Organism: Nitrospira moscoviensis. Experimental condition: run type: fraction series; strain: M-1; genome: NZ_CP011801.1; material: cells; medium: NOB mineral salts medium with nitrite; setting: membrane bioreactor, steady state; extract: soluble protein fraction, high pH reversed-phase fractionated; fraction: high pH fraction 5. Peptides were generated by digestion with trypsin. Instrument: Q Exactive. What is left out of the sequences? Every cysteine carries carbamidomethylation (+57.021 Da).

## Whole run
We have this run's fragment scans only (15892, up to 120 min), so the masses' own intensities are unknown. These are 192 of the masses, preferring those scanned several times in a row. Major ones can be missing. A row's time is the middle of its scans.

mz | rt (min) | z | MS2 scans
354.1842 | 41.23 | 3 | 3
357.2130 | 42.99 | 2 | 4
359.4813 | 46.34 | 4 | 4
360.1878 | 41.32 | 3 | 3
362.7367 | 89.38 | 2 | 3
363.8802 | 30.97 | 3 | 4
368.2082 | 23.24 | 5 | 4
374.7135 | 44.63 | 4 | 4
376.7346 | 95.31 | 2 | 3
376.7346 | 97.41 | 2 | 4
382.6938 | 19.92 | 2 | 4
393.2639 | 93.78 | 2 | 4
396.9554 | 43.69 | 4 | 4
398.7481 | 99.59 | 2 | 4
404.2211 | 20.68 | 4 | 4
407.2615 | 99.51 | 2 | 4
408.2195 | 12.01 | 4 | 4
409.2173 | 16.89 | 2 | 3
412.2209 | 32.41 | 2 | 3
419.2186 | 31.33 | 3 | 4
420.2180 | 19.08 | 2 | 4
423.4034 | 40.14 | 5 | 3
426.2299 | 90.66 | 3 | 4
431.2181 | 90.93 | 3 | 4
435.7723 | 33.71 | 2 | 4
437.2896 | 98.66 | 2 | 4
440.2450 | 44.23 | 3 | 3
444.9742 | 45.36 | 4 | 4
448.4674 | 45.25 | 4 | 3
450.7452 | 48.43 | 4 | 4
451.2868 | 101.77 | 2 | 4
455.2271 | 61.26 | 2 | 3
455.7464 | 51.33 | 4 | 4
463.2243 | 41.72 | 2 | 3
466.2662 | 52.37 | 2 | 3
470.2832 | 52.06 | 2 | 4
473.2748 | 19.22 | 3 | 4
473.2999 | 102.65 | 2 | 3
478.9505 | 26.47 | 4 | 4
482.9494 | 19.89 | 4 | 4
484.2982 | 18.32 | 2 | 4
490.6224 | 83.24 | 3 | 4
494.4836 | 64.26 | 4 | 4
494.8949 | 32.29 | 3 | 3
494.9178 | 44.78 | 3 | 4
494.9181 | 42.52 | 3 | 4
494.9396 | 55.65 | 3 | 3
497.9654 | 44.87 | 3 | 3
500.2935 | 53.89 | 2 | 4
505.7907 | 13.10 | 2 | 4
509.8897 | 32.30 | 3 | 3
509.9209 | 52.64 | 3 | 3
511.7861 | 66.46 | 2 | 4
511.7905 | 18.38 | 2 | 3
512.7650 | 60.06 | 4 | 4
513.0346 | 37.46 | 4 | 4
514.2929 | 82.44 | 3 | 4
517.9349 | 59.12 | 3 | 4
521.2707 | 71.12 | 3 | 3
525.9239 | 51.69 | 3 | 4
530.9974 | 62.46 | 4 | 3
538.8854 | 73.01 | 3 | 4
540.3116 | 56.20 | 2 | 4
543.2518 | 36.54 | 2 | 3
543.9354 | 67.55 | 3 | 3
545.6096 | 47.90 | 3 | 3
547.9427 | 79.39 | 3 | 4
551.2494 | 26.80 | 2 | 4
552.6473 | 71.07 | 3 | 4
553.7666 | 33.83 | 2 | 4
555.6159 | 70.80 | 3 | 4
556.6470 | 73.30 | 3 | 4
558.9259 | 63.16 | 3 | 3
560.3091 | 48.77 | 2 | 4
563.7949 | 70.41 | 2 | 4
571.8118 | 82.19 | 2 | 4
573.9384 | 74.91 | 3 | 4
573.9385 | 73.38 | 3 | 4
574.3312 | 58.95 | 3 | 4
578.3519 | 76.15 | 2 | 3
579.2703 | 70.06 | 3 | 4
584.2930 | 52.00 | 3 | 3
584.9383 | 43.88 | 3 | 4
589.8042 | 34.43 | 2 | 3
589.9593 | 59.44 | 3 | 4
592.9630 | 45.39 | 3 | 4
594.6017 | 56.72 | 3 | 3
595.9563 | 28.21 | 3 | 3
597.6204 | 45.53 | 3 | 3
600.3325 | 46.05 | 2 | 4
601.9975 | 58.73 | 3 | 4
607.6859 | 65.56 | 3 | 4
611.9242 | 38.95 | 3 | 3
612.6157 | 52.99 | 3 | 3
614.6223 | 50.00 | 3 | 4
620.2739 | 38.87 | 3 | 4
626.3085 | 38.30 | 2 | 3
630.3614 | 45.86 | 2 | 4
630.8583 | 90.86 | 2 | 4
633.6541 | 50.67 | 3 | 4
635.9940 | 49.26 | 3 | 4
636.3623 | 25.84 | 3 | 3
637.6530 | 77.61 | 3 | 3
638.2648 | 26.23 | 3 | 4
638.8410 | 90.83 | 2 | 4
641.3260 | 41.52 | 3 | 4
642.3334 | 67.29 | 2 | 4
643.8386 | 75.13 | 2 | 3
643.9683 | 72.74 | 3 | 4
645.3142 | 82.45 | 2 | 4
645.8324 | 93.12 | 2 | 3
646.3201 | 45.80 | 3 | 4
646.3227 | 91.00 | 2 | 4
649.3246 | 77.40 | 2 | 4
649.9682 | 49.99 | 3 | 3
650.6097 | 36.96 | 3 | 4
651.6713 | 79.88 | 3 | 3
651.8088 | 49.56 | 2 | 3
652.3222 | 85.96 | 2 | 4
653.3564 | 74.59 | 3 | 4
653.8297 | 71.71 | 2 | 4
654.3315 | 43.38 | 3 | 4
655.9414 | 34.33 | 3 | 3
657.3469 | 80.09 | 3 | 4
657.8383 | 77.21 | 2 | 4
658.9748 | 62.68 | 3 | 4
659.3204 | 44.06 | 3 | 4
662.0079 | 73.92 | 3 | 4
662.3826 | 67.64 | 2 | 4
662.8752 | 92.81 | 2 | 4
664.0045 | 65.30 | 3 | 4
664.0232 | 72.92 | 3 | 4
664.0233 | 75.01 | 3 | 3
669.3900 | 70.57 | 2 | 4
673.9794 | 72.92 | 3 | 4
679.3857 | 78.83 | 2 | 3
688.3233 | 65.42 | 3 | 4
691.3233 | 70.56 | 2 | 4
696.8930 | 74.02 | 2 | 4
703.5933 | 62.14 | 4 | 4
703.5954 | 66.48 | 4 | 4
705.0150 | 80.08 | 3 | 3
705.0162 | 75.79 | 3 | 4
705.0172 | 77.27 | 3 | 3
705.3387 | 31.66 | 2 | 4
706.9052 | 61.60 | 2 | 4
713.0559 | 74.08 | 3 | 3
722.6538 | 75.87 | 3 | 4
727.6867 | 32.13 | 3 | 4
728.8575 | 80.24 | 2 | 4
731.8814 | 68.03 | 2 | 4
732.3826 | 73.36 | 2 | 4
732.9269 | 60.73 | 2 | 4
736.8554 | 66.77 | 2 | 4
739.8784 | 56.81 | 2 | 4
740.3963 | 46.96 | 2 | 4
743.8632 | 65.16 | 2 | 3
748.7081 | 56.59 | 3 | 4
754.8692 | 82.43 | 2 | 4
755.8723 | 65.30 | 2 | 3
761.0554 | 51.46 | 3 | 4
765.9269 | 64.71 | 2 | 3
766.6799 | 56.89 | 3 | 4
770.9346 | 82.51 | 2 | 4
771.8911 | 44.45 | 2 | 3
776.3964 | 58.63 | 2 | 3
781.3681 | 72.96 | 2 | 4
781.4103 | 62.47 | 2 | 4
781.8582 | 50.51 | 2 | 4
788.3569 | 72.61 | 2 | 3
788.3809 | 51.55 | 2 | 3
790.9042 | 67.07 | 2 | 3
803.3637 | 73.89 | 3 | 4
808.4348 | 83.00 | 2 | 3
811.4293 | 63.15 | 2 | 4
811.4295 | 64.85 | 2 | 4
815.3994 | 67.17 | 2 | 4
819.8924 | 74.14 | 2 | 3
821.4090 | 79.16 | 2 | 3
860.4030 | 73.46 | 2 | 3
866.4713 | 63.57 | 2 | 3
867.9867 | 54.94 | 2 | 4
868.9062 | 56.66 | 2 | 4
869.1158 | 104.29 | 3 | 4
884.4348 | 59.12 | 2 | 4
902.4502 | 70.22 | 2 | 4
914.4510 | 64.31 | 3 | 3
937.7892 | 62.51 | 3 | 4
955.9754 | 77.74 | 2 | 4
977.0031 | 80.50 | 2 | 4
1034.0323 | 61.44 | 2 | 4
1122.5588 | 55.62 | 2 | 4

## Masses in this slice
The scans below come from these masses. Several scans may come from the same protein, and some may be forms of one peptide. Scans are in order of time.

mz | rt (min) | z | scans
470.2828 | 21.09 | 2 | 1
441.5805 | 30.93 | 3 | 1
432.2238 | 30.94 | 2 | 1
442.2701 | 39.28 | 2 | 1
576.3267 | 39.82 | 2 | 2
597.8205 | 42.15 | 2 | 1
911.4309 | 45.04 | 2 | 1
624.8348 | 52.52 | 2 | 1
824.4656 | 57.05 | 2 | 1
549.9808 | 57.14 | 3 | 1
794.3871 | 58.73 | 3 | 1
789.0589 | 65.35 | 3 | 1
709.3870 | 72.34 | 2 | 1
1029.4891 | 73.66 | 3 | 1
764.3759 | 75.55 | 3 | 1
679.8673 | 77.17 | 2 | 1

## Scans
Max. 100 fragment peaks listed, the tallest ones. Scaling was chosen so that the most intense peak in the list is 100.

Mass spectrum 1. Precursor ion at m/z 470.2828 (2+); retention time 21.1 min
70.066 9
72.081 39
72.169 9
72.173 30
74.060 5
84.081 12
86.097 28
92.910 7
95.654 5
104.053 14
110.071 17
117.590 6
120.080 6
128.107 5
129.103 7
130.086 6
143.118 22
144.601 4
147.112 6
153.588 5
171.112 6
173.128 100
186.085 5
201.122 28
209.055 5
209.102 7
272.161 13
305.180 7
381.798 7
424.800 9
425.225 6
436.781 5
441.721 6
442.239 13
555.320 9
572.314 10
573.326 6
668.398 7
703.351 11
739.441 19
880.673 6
Likeliest peptide: SLALLHSAK 99%
From: Lipoyl synthase (lipA, A0A0K2GC06)
Peak annotations: 147.11 = y1 | 305.18 = y3 | 442.24 = y4 | 555.32 = y5 | 668.40 = y6 | 739.44 = y7 | 201.12 = b2 | 272.16 = b3 | 129.10 = y1-18 | 130.09 = y1-17 | 173.13 = a2 | 84.08 = K-17 immonium | 86.10 = L/I immonium | 110.07 = H immonium

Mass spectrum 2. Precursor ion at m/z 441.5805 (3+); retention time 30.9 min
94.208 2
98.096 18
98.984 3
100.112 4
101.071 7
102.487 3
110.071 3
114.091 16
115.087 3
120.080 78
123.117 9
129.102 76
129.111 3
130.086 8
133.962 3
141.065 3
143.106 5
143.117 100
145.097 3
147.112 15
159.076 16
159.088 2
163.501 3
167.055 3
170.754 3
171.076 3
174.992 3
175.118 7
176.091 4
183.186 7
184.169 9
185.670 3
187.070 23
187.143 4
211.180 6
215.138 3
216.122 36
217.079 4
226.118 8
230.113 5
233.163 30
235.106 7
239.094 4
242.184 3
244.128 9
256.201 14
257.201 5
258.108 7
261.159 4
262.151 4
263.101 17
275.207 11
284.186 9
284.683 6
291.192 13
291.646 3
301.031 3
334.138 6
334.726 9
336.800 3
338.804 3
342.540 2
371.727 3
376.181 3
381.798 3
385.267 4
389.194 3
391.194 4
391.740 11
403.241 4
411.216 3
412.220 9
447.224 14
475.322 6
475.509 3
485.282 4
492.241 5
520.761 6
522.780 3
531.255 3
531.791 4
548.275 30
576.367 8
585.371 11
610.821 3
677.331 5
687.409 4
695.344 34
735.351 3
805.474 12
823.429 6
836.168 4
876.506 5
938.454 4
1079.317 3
Likeliest peptide: LFDAATQTSIKK 99%
From: Transcription-repair-coupling factor (mfd, A0A0K2GJ73)
Peak annotations: 147.11 = y1 | 275.21 = y2 | 475.32 = y4 | 576.37 = y5 | 805.47 = y7 | 403.24 = y7^2 | 876.51 = y8 | 531.79 = y10^2 | 261.16 = b2 | 376.18 = b3 | 447.22 = b4 | 129.10 = y1-18 | 130.09 = y1-17 | 233.16 = a2 | 226.12 = int(AAT-18) | 244.13 = int(AAT) | 258.11 = int(DAA) | 334.14 = int(FDA) | 101.07 = Q immonium | 120.08 = F immonium

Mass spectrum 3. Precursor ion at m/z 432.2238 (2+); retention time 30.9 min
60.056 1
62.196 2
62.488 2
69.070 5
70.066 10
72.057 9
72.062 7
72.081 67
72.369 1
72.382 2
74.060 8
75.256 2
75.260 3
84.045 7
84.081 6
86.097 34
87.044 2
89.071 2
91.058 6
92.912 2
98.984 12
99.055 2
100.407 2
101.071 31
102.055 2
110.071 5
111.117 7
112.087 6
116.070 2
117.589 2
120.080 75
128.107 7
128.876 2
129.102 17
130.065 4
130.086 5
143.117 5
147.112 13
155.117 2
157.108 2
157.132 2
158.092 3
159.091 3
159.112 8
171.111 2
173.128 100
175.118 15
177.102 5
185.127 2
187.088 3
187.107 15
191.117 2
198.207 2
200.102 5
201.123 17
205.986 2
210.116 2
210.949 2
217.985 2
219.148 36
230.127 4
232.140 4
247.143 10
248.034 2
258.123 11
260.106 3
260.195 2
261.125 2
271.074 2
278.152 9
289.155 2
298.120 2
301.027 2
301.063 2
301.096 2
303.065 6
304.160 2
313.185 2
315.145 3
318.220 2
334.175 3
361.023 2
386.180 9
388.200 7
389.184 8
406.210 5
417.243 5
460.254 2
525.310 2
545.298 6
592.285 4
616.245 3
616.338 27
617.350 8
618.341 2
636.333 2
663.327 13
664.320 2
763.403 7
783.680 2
Likeliest peptide: TVAWQMK 99%
From: Alternative thymidylate synthase-like protein (NITMOv2_4862, A0A0K2GJU8)
Peak annotations: 147.11 = y1 | 278.15 = y2 | 406.21 = y3 | 592.29 = y4 | 663.33 = y5 | 201.12 = b2 | 129.10 = y1-18 | 130.09 = y1-17 | 261.13 = y2-17 | 388.20 = y3-18 | 389.18 = y3-17 | 74.06 = a1 | 173.13 = a2 | 386.18 = int(AWQ) | 72.08 = V immonium | 84.05 = Q-17 immonium | 84.08 = K-17 immonium | 101.07 = Q immonium | 159.09 = W immonium

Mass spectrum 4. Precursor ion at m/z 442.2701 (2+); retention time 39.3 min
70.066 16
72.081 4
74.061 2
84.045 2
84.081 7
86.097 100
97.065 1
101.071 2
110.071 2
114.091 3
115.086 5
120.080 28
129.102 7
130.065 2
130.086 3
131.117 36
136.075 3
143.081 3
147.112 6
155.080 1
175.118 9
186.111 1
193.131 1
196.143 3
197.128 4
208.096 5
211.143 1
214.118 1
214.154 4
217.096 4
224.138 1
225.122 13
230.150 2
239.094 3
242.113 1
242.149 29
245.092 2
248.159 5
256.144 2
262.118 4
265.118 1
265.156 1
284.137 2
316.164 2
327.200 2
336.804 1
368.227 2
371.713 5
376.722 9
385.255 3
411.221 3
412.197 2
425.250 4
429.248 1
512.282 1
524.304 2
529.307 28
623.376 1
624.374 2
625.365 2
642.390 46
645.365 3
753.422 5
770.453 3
Likeliest peptide: LQLSGPLR 99%
From: Putative O-methyltransferase, family 2 (NITMOv2_3654, A0A0K2GGH7)
Peak annotations: 175.12 = y1 | 385.26 = y3 | 529.31 = y5 | 265.16 = y5^2 | 642.39 = y6 | 770.45 = y7 | 242.15 = b2 | 368.23 = y3-17 | 425.25 = y4-17 | 512.28 = y5-17 | 624.37 = y6-18 | 625.37 = y6-17 | 753.42 = y7-17 | 376.72 = y7-18^2 | 224.14 = b2-18 | 225.12 = b2-17 | 214.15 = a2 | 155.08 = int(GP) | 211.14 = int(PL) | 242.11 = int(SGP) | 70.07 = P immonium | 84.05 = Q-17 immonium | 86.10 = L/I immonium | 101.07 = Q immonium

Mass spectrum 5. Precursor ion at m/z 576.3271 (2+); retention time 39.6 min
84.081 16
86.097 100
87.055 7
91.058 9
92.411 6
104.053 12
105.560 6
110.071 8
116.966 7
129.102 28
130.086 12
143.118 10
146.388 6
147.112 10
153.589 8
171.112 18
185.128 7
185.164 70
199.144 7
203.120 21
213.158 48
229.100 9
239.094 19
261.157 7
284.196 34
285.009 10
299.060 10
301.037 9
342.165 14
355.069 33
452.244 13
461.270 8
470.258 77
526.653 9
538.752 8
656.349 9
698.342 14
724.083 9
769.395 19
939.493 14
Likeliest peptide: VIAVAPMPPEK 99%
From: Alternative thymidylate synthase-like protein (NITMOv2_4862, A0A0K2GJU8)
Peak annotations: 147.11 = y1 | 470.26 = y4 | 939.49 = y9 | 213.16 = b2 | 284.20 = b3 | 129.10 = y1-18 | 130.09 = y1-17 | 452.24 = y4-18 | 185.16 = a2 | 143.12 = int(AV-28) | 171.11 = int(AV) | 185.13 = int(IA) | 229.10 = int(PM) | 84.08 = K-17 immonium | 86.10 = L/I immonium | 104.05 = M immonium

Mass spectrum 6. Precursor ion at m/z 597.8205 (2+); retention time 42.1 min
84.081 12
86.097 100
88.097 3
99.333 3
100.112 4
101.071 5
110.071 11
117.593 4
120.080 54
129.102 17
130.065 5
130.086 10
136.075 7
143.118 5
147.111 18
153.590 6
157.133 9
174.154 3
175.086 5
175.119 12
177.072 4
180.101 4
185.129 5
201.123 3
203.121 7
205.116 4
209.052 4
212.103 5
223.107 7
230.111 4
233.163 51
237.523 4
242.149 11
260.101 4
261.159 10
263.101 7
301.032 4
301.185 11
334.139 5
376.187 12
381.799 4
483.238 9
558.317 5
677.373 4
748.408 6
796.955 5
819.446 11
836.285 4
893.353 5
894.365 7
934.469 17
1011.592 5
Relative to scan 2, this peptide measures about 128.09 Da lighter. Recurring here: that scan's b2, b3 and y1. Shifted by that mass: scan 2's y7 to 677.37 (y6 here), y8 to 748.41 (y7 here).
Likeliest peptide: LFDAATQTSIK 99%
From: Transcription-repair-coupling factor (mfd, A0A0K2GJ73)
Peak annotations: 147.11 = y1 | 677.37 = y6 | 748.41 = y7 | 819.45 = y8 | 934.47 = y9 | 261.16 = b2 | 376.19 = b3 | 129.10 = y1-18 | 130.09 = y1-17 | 558.32 = y5-18 | 233.16 = a2 | 230.11 = int(TQ) | 263.10 = int(FD) | 84.08 = K-17 immonium | 86.10 = L/I immonium | 101.07 = Q immonium | 120.08 = F immonium

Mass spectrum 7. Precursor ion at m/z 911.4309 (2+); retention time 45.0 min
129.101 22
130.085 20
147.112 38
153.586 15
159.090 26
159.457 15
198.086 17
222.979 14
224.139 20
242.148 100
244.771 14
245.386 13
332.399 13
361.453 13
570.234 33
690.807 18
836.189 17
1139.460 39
Likeliest peptide: no peptide assigned

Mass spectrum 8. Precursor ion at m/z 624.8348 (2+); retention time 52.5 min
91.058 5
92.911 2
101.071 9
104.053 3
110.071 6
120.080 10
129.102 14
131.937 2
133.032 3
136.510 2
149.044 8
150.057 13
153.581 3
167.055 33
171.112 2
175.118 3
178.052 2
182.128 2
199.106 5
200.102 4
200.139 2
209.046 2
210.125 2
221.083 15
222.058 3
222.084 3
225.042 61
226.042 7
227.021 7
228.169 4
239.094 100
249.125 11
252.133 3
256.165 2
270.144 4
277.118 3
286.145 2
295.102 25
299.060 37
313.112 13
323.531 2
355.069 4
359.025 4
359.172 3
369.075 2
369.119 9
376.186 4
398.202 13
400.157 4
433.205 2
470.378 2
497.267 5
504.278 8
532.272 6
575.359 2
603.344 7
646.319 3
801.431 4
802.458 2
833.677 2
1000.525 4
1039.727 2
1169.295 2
Likeliest peptide: unknown

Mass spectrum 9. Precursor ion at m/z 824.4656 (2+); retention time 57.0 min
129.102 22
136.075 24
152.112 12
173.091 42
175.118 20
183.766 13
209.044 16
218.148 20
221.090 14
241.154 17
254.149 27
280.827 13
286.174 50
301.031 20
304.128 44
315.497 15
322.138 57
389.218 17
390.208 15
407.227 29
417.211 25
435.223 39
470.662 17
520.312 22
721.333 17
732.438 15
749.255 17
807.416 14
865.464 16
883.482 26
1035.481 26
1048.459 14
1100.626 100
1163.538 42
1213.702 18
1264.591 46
Likeliest peptide: YGTLLPDKTIQSIAK 90%
From: Isocitrate dehydrogenase [NAD] catalytic subunit 5, mitochondrial (IDH, A0A0K2GFJ5)
Peak annotations: 218.15 = y2 | 1100.63 = y10 | 1213.70 = y11 | 221.09 = b2 | 322.14 = b3 | 435.22 = b4 | 129.10 = y1-18 | 304.13 = b3-18 | 417.21 = b4-18 | 407.23 = a4 | 136.08 = Y immonium

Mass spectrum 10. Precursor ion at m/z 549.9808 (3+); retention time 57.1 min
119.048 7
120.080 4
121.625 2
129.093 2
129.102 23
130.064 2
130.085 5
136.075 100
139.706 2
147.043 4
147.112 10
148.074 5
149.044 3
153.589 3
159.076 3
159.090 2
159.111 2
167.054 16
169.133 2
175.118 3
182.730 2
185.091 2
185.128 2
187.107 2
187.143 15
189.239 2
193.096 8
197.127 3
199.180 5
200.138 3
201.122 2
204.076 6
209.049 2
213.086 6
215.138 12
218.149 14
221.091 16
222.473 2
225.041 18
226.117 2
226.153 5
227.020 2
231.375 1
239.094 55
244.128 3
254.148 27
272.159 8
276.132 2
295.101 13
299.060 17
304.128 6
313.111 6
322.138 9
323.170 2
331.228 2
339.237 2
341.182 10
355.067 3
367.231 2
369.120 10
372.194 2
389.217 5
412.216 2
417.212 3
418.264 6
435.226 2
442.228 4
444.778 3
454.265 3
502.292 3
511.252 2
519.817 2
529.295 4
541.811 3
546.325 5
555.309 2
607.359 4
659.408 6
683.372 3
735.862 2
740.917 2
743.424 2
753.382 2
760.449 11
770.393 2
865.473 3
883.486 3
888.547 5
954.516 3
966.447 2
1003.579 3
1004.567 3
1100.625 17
Same neutral mass as scan 9, at another charge and at about the same time. Shared peaks include scan 9's b2, b3, b4, y2 and y10.
Likeliest peptide: YGTLLPDKTIQSIAK 99%
From: Isocitrate dehydrogenase [NAD] catalytic subunit 5, mitochondrial (IDH, A0A0K2GFJ5)
Peak annotations: 147.11 = y1 | 218.15 = y2 | 331.23 = y3 | 418.26 = y4 | 546.33 = y5 | 659.41 = y6 | 760.45 = y7 | 888.55 = y8 | 444.78 = y8^2 | 1003.58 = y9 | 502.29 = y9^2 | 1100.63 = y10 | 607.36 = y11^2 | 221.09 = b2 | 322.14 = b3 | 435.23 = b4 | 129.10 = y1-18 | 130.09 = y1-17 | 200.14 = y2-18 | 201.12 = y2-17 | 529.30 = y5-17 | 743.42 = y7-17 | 541.81 = y10-18^2 | 304.13 = b3-18 | 417.21 = b4-18 | 193.10 = a2 | 254.15 = int(GTL-18) | 272.16 = int(GTL) | 341.18 = int(PDK) | 442.23 = int(PDKT) | 454.27 = int(LPDK) | 555.31 = int(PDKTI) | 683.37 = int(PDKTIQ) | 136.08 = Y immonium

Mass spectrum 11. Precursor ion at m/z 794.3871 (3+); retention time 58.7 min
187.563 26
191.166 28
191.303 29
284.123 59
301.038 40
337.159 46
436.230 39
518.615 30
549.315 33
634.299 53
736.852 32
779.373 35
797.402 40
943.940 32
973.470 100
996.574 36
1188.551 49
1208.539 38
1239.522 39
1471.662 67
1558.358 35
Likeliest peptide: AQHVITM[Oxidation]IPGEGTGPEICEAVR 90%
From: Isocitrate dehydrogenase [NAD] catalytic subunit 5, mitochondrial (IDH, A0A0K2GFJ5)
Peak annotations: 634.30 = y5 | 973.47 = y8 | 1188.55 = y11 | 1471.66 = y14 | 337.16 = b3 | 436.23 = b4 | 549.32 = b5 | 797.40 = b7 | 779.37 = b7-18 | 284.12 = int(PGE)

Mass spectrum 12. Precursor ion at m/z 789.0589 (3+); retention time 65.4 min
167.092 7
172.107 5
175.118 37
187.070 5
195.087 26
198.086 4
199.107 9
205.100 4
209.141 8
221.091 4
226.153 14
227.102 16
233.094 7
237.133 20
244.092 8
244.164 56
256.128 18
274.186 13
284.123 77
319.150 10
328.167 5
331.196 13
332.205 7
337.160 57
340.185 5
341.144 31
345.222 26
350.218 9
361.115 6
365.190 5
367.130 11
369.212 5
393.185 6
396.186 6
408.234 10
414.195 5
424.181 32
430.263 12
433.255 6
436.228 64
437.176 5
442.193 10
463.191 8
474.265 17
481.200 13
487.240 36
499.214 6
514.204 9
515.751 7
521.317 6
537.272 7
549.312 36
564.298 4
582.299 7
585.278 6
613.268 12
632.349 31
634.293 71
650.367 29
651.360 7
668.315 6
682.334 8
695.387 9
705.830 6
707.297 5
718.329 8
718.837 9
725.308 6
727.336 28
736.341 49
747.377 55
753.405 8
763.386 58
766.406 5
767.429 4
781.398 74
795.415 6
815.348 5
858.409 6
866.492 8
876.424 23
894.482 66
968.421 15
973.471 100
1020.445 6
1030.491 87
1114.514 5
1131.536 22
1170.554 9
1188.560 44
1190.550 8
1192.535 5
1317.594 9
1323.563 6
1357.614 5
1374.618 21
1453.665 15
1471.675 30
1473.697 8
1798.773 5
Compared with scan 11, this peptide measures about 15.98 Da lighter. Shared peaks include scan 11's b3, b4, b5, y5, y8, y11 and y14.
Likeliest peptide: AQHVITMIPGEGTGPEICEAVR 99%
From: Isocitrate dehydrogenase [NAD] catalytic subunit 5, mitochondrial (IDH, A0A0K2GFJ5)
Peak annotations: 175.12 = y1 | 274.19 = y2 | 345.22 = y3 | 474.27 = y4 | 634.29 = y5 | 747.38 = y6 | 876.42 = y7 | 973.47 = y8 | 487.24 = y8^2 | 1030.49 = y9 | 515.75 = y9^2 | 1131.54 = y10 | 1188.56 = y11 | 1317.59 = y12 | 1374.62 = y13 | 1471.68 = y14 | 736.34 = y14^2 | 858.41 = y16^2 | 337.16 = b3 | 436.23 = b4 | 549.31 = b5 | 781.40 = b7 | 894.48 = b8 | 365.19 = y6-18^2 | 1114.51 = y10-17 | 1170.55 = y11-18 | 1453.67 = y14-18 | 727.34 = y14-18^2 | 319.15 = b3-18 | 632.35 = b6-18 | 763.39 = b7-18 | 172.11 = a2 | 408.23 = a4 | 521.32 = a5 | 753.41 = a7 | 866.49 = a8 | 187.07 = int(GE) | 199.11 = int(PE-28) | 205.10 = int(TM-28) | 209.14 = int(HV-28) | 227.10 = int(PE) | 233.09 = int(TM) | 237.13 = int(HV) | 244.09 = int(GEG) | 256.13 = int(TGP) | 284.12 = int(PGE) | 340.19 = int(PEI) | 341.14 = int(PGEG) | 350.22 = int(HVI) | 361.12 = int(CEA) | 442.19 = int(PGEGT) | 499.21 = int(PGEGTG)
Further peaks fit a co-eluting peptide: HGGDFVMATPDRIEYMDVSPK [z=3] - 195.09 = b2 | 244.16 = y2 | 331.20 = y3 | 430.26 = y4 | 514.20 = b5 | 613.27 = b6 | 815.35 = b8

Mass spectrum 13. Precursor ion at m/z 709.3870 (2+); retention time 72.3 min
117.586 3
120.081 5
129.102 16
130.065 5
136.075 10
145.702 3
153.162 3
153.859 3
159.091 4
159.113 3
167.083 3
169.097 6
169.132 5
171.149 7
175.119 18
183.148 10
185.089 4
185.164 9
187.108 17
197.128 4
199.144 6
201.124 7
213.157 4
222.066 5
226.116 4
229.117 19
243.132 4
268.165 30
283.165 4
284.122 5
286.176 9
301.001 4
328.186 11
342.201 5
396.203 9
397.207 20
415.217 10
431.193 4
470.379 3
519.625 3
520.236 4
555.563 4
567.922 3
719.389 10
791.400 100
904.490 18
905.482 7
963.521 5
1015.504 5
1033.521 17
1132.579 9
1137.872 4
Likeliest peptide: VSVVEIPGEFSVR 99%
From: Transcription-repair-coupling factor (mfd, A0A0K2GJ73)
Peak annotations: 175.12 = y1 | 791.40 = y7 | 396.20 = y7^2 | 904.49 = y8 | 1033.52 = y9 | 1132.58 = y10 | 187.11 = b2 | 286.18 = b3 | 1015.50 = y9-18 | 169.10 = b2-18 | 268.17 = b3-18 | 159.11 = a2 | 171.15 = int(VV-28) | 199.14 = int(VV) | 201.12 = int(VE-28) | 229.12 = int(VE) | 243.13 = int(EI) | 284.12 = int(PGE) | 328.19 = int(VVE) | 342.20 = int(VEI) | 397.21 = int(EIPG) | 415.22 = int(SVVE) | 431.19 = int(PGEF) | 120.08 = F immonium

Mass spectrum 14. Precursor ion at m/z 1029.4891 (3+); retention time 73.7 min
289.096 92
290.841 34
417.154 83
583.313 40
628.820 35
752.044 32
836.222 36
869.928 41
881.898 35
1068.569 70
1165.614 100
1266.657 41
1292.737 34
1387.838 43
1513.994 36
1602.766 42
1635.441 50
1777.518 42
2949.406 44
Likeliest peptide: CQQVQQNFTTLHGYDTPPPLTEAGLDR 60%
From: Alternative thymidylate synthase-like protein (NITMOv2_4862, A0A0K2GJU8), if the peptide is right
Peak annotations: 1068.57 = y10 | 1165.61 = y11 | 583.31 = y11^2 | 1266.66 = y12 | 869.93 = y16^2 | 289.10 = b2 | 417.15 = b3

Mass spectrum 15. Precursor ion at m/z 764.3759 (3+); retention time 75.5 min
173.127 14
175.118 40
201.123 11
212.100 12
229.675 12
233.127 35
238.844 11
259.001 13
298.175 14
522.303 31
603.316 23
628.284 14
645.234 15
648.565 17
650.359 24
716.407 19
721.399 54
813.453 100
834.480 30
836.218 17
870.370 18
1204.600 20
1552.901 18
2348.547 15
Likeliest peptide: VTPNGELTPCPYM[Oxidation]PLSAGNVR as its M+2 isotope 75%; alternatively VTPN[Deamidated]GELTPCPYM[Oxidation]PLSAGNVR as its M+1 isotope 5%; alternatively VTPNGELTP[Oxidation]CPYMPLSAGNVR as its M+2 isotope 5%
From: Putative Radical SAM superfamily protein, Coenzyme PQQ synthesis protein E (NITMOv2_0497, A0A0K2G7K8)
Peak annotations under the best match: 175.12 = y1 | 603.32 = y6 | 716.41 = y7 | 813.45 = y8 | 201.12 = b2 | 298.18 = b3 | 173.13 = a2

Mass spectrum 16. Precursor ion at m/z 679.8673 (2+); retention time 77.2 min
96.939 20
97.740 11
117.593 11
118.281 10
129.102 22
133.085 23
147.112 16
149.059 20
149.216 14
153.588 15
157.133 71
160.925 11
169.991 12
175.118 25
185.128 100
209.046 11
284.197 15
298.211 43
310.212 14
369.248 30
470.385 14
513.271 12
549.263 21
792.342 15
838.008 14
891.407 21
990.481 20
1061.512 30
Likeliest peptide: ALLAVVNEWTDK 99%
From: Alternative thymidylate synthase-like protein (NITMOv2_4862, A0A0K2GJU8)
Peak annotations: 147.11 = y1 | 549.26 = y4 | 792.34 = y6 | 891.41 = y7 | 990.48 = y8 | 1061.51 = y9 | 185.13 = b2 | 298.21 = b3 | 369.25 = b4 | 129.10 = y1-18 | 157.13 = a2 | 284.20 = int(LAV)

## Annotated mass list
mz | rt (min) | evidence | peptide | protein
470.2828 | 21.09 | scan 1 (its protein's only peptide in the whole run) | SLALLHSAK | lipA (rests on one peptide)
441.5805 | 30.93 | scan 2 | LFDAATQTSIKK | mfd
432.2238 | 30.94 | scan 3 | TVAWQMK | Alternative thymidylate synthase-like protein (A0A0K2GJU8)
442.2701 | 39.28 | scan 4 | LQLSGPLR | Putative O-methyltransferase, family 2 (A0A0K2GGH7)
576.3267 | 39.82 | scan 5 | VIAVAPMPPEK | Alternative thymidylate synthase-like protein (A0A0K2GJU8)
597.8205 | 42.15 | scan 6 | LFDAATQTSIK | mfd
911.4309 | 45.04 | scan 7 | unlabelled | -
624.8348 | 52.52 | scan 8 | unlabelled | -
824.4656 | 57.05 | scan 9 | YGTLLPDKTIQSIAK | IDH
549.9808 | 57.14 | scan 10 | YGTLLPDKTIQSIAK | IDH
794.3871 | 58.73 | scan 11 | AQHVITM[Oxidation]IPGEGTGPEICEAVR | IDH
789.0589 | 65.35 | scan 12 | AQHVITMIPGEGTGPEICEAVR | IDH
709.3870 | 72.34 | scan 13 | VSVVEIPGEFSVR | mfd
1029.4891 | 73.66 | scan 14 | CQQVQQNFTTLHGYDTPPPLTEAGLDR (uncertain) | Alternative thymidylate synthase-like protein (A0A0K2GJU8), if the peptide is right
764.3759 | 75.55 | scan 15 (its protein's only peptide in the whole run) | VTPNGELTPCPYM[Oxidation]PLSAGNVR as its M+2 isotope (modification uncertain) | Putative Radical SAM superfamily protein, Coenzyme PQQ synthesis protein E (A0A0K2G7K8) (rests on one peptide)
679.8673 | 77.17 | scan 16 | ALLAVVNEWTDK | Alternative thymidylate synthase-like protein (A0A0K2GJU8)

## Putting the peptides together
- Scans 2, 6 and 13: 3 peptides of Transcription-repair-coupling factor (mfd, A0A0K2GJ73). These scans cover residues 173-185 and 214-225 of its 1155 residues.
- Scans 3, 5 and 16: 3 peptides of Alternative thymidylate synthase-like protein (NITMOv2_4862, A0A0K2GJU8). These scans cover residues 10-20, 313-324 and 462-468 of its 495 residues. Scan 14 may belong here too.
- Scans 9, 10, 11 and 12: 2 peptides of Isocitrate dehydrogenase [NAD] catalytic subunit 5, mitochondrial (IDH, A0A0K2GFJ5). These scans cover residues 2-23 and 48-62 of its 337 residues.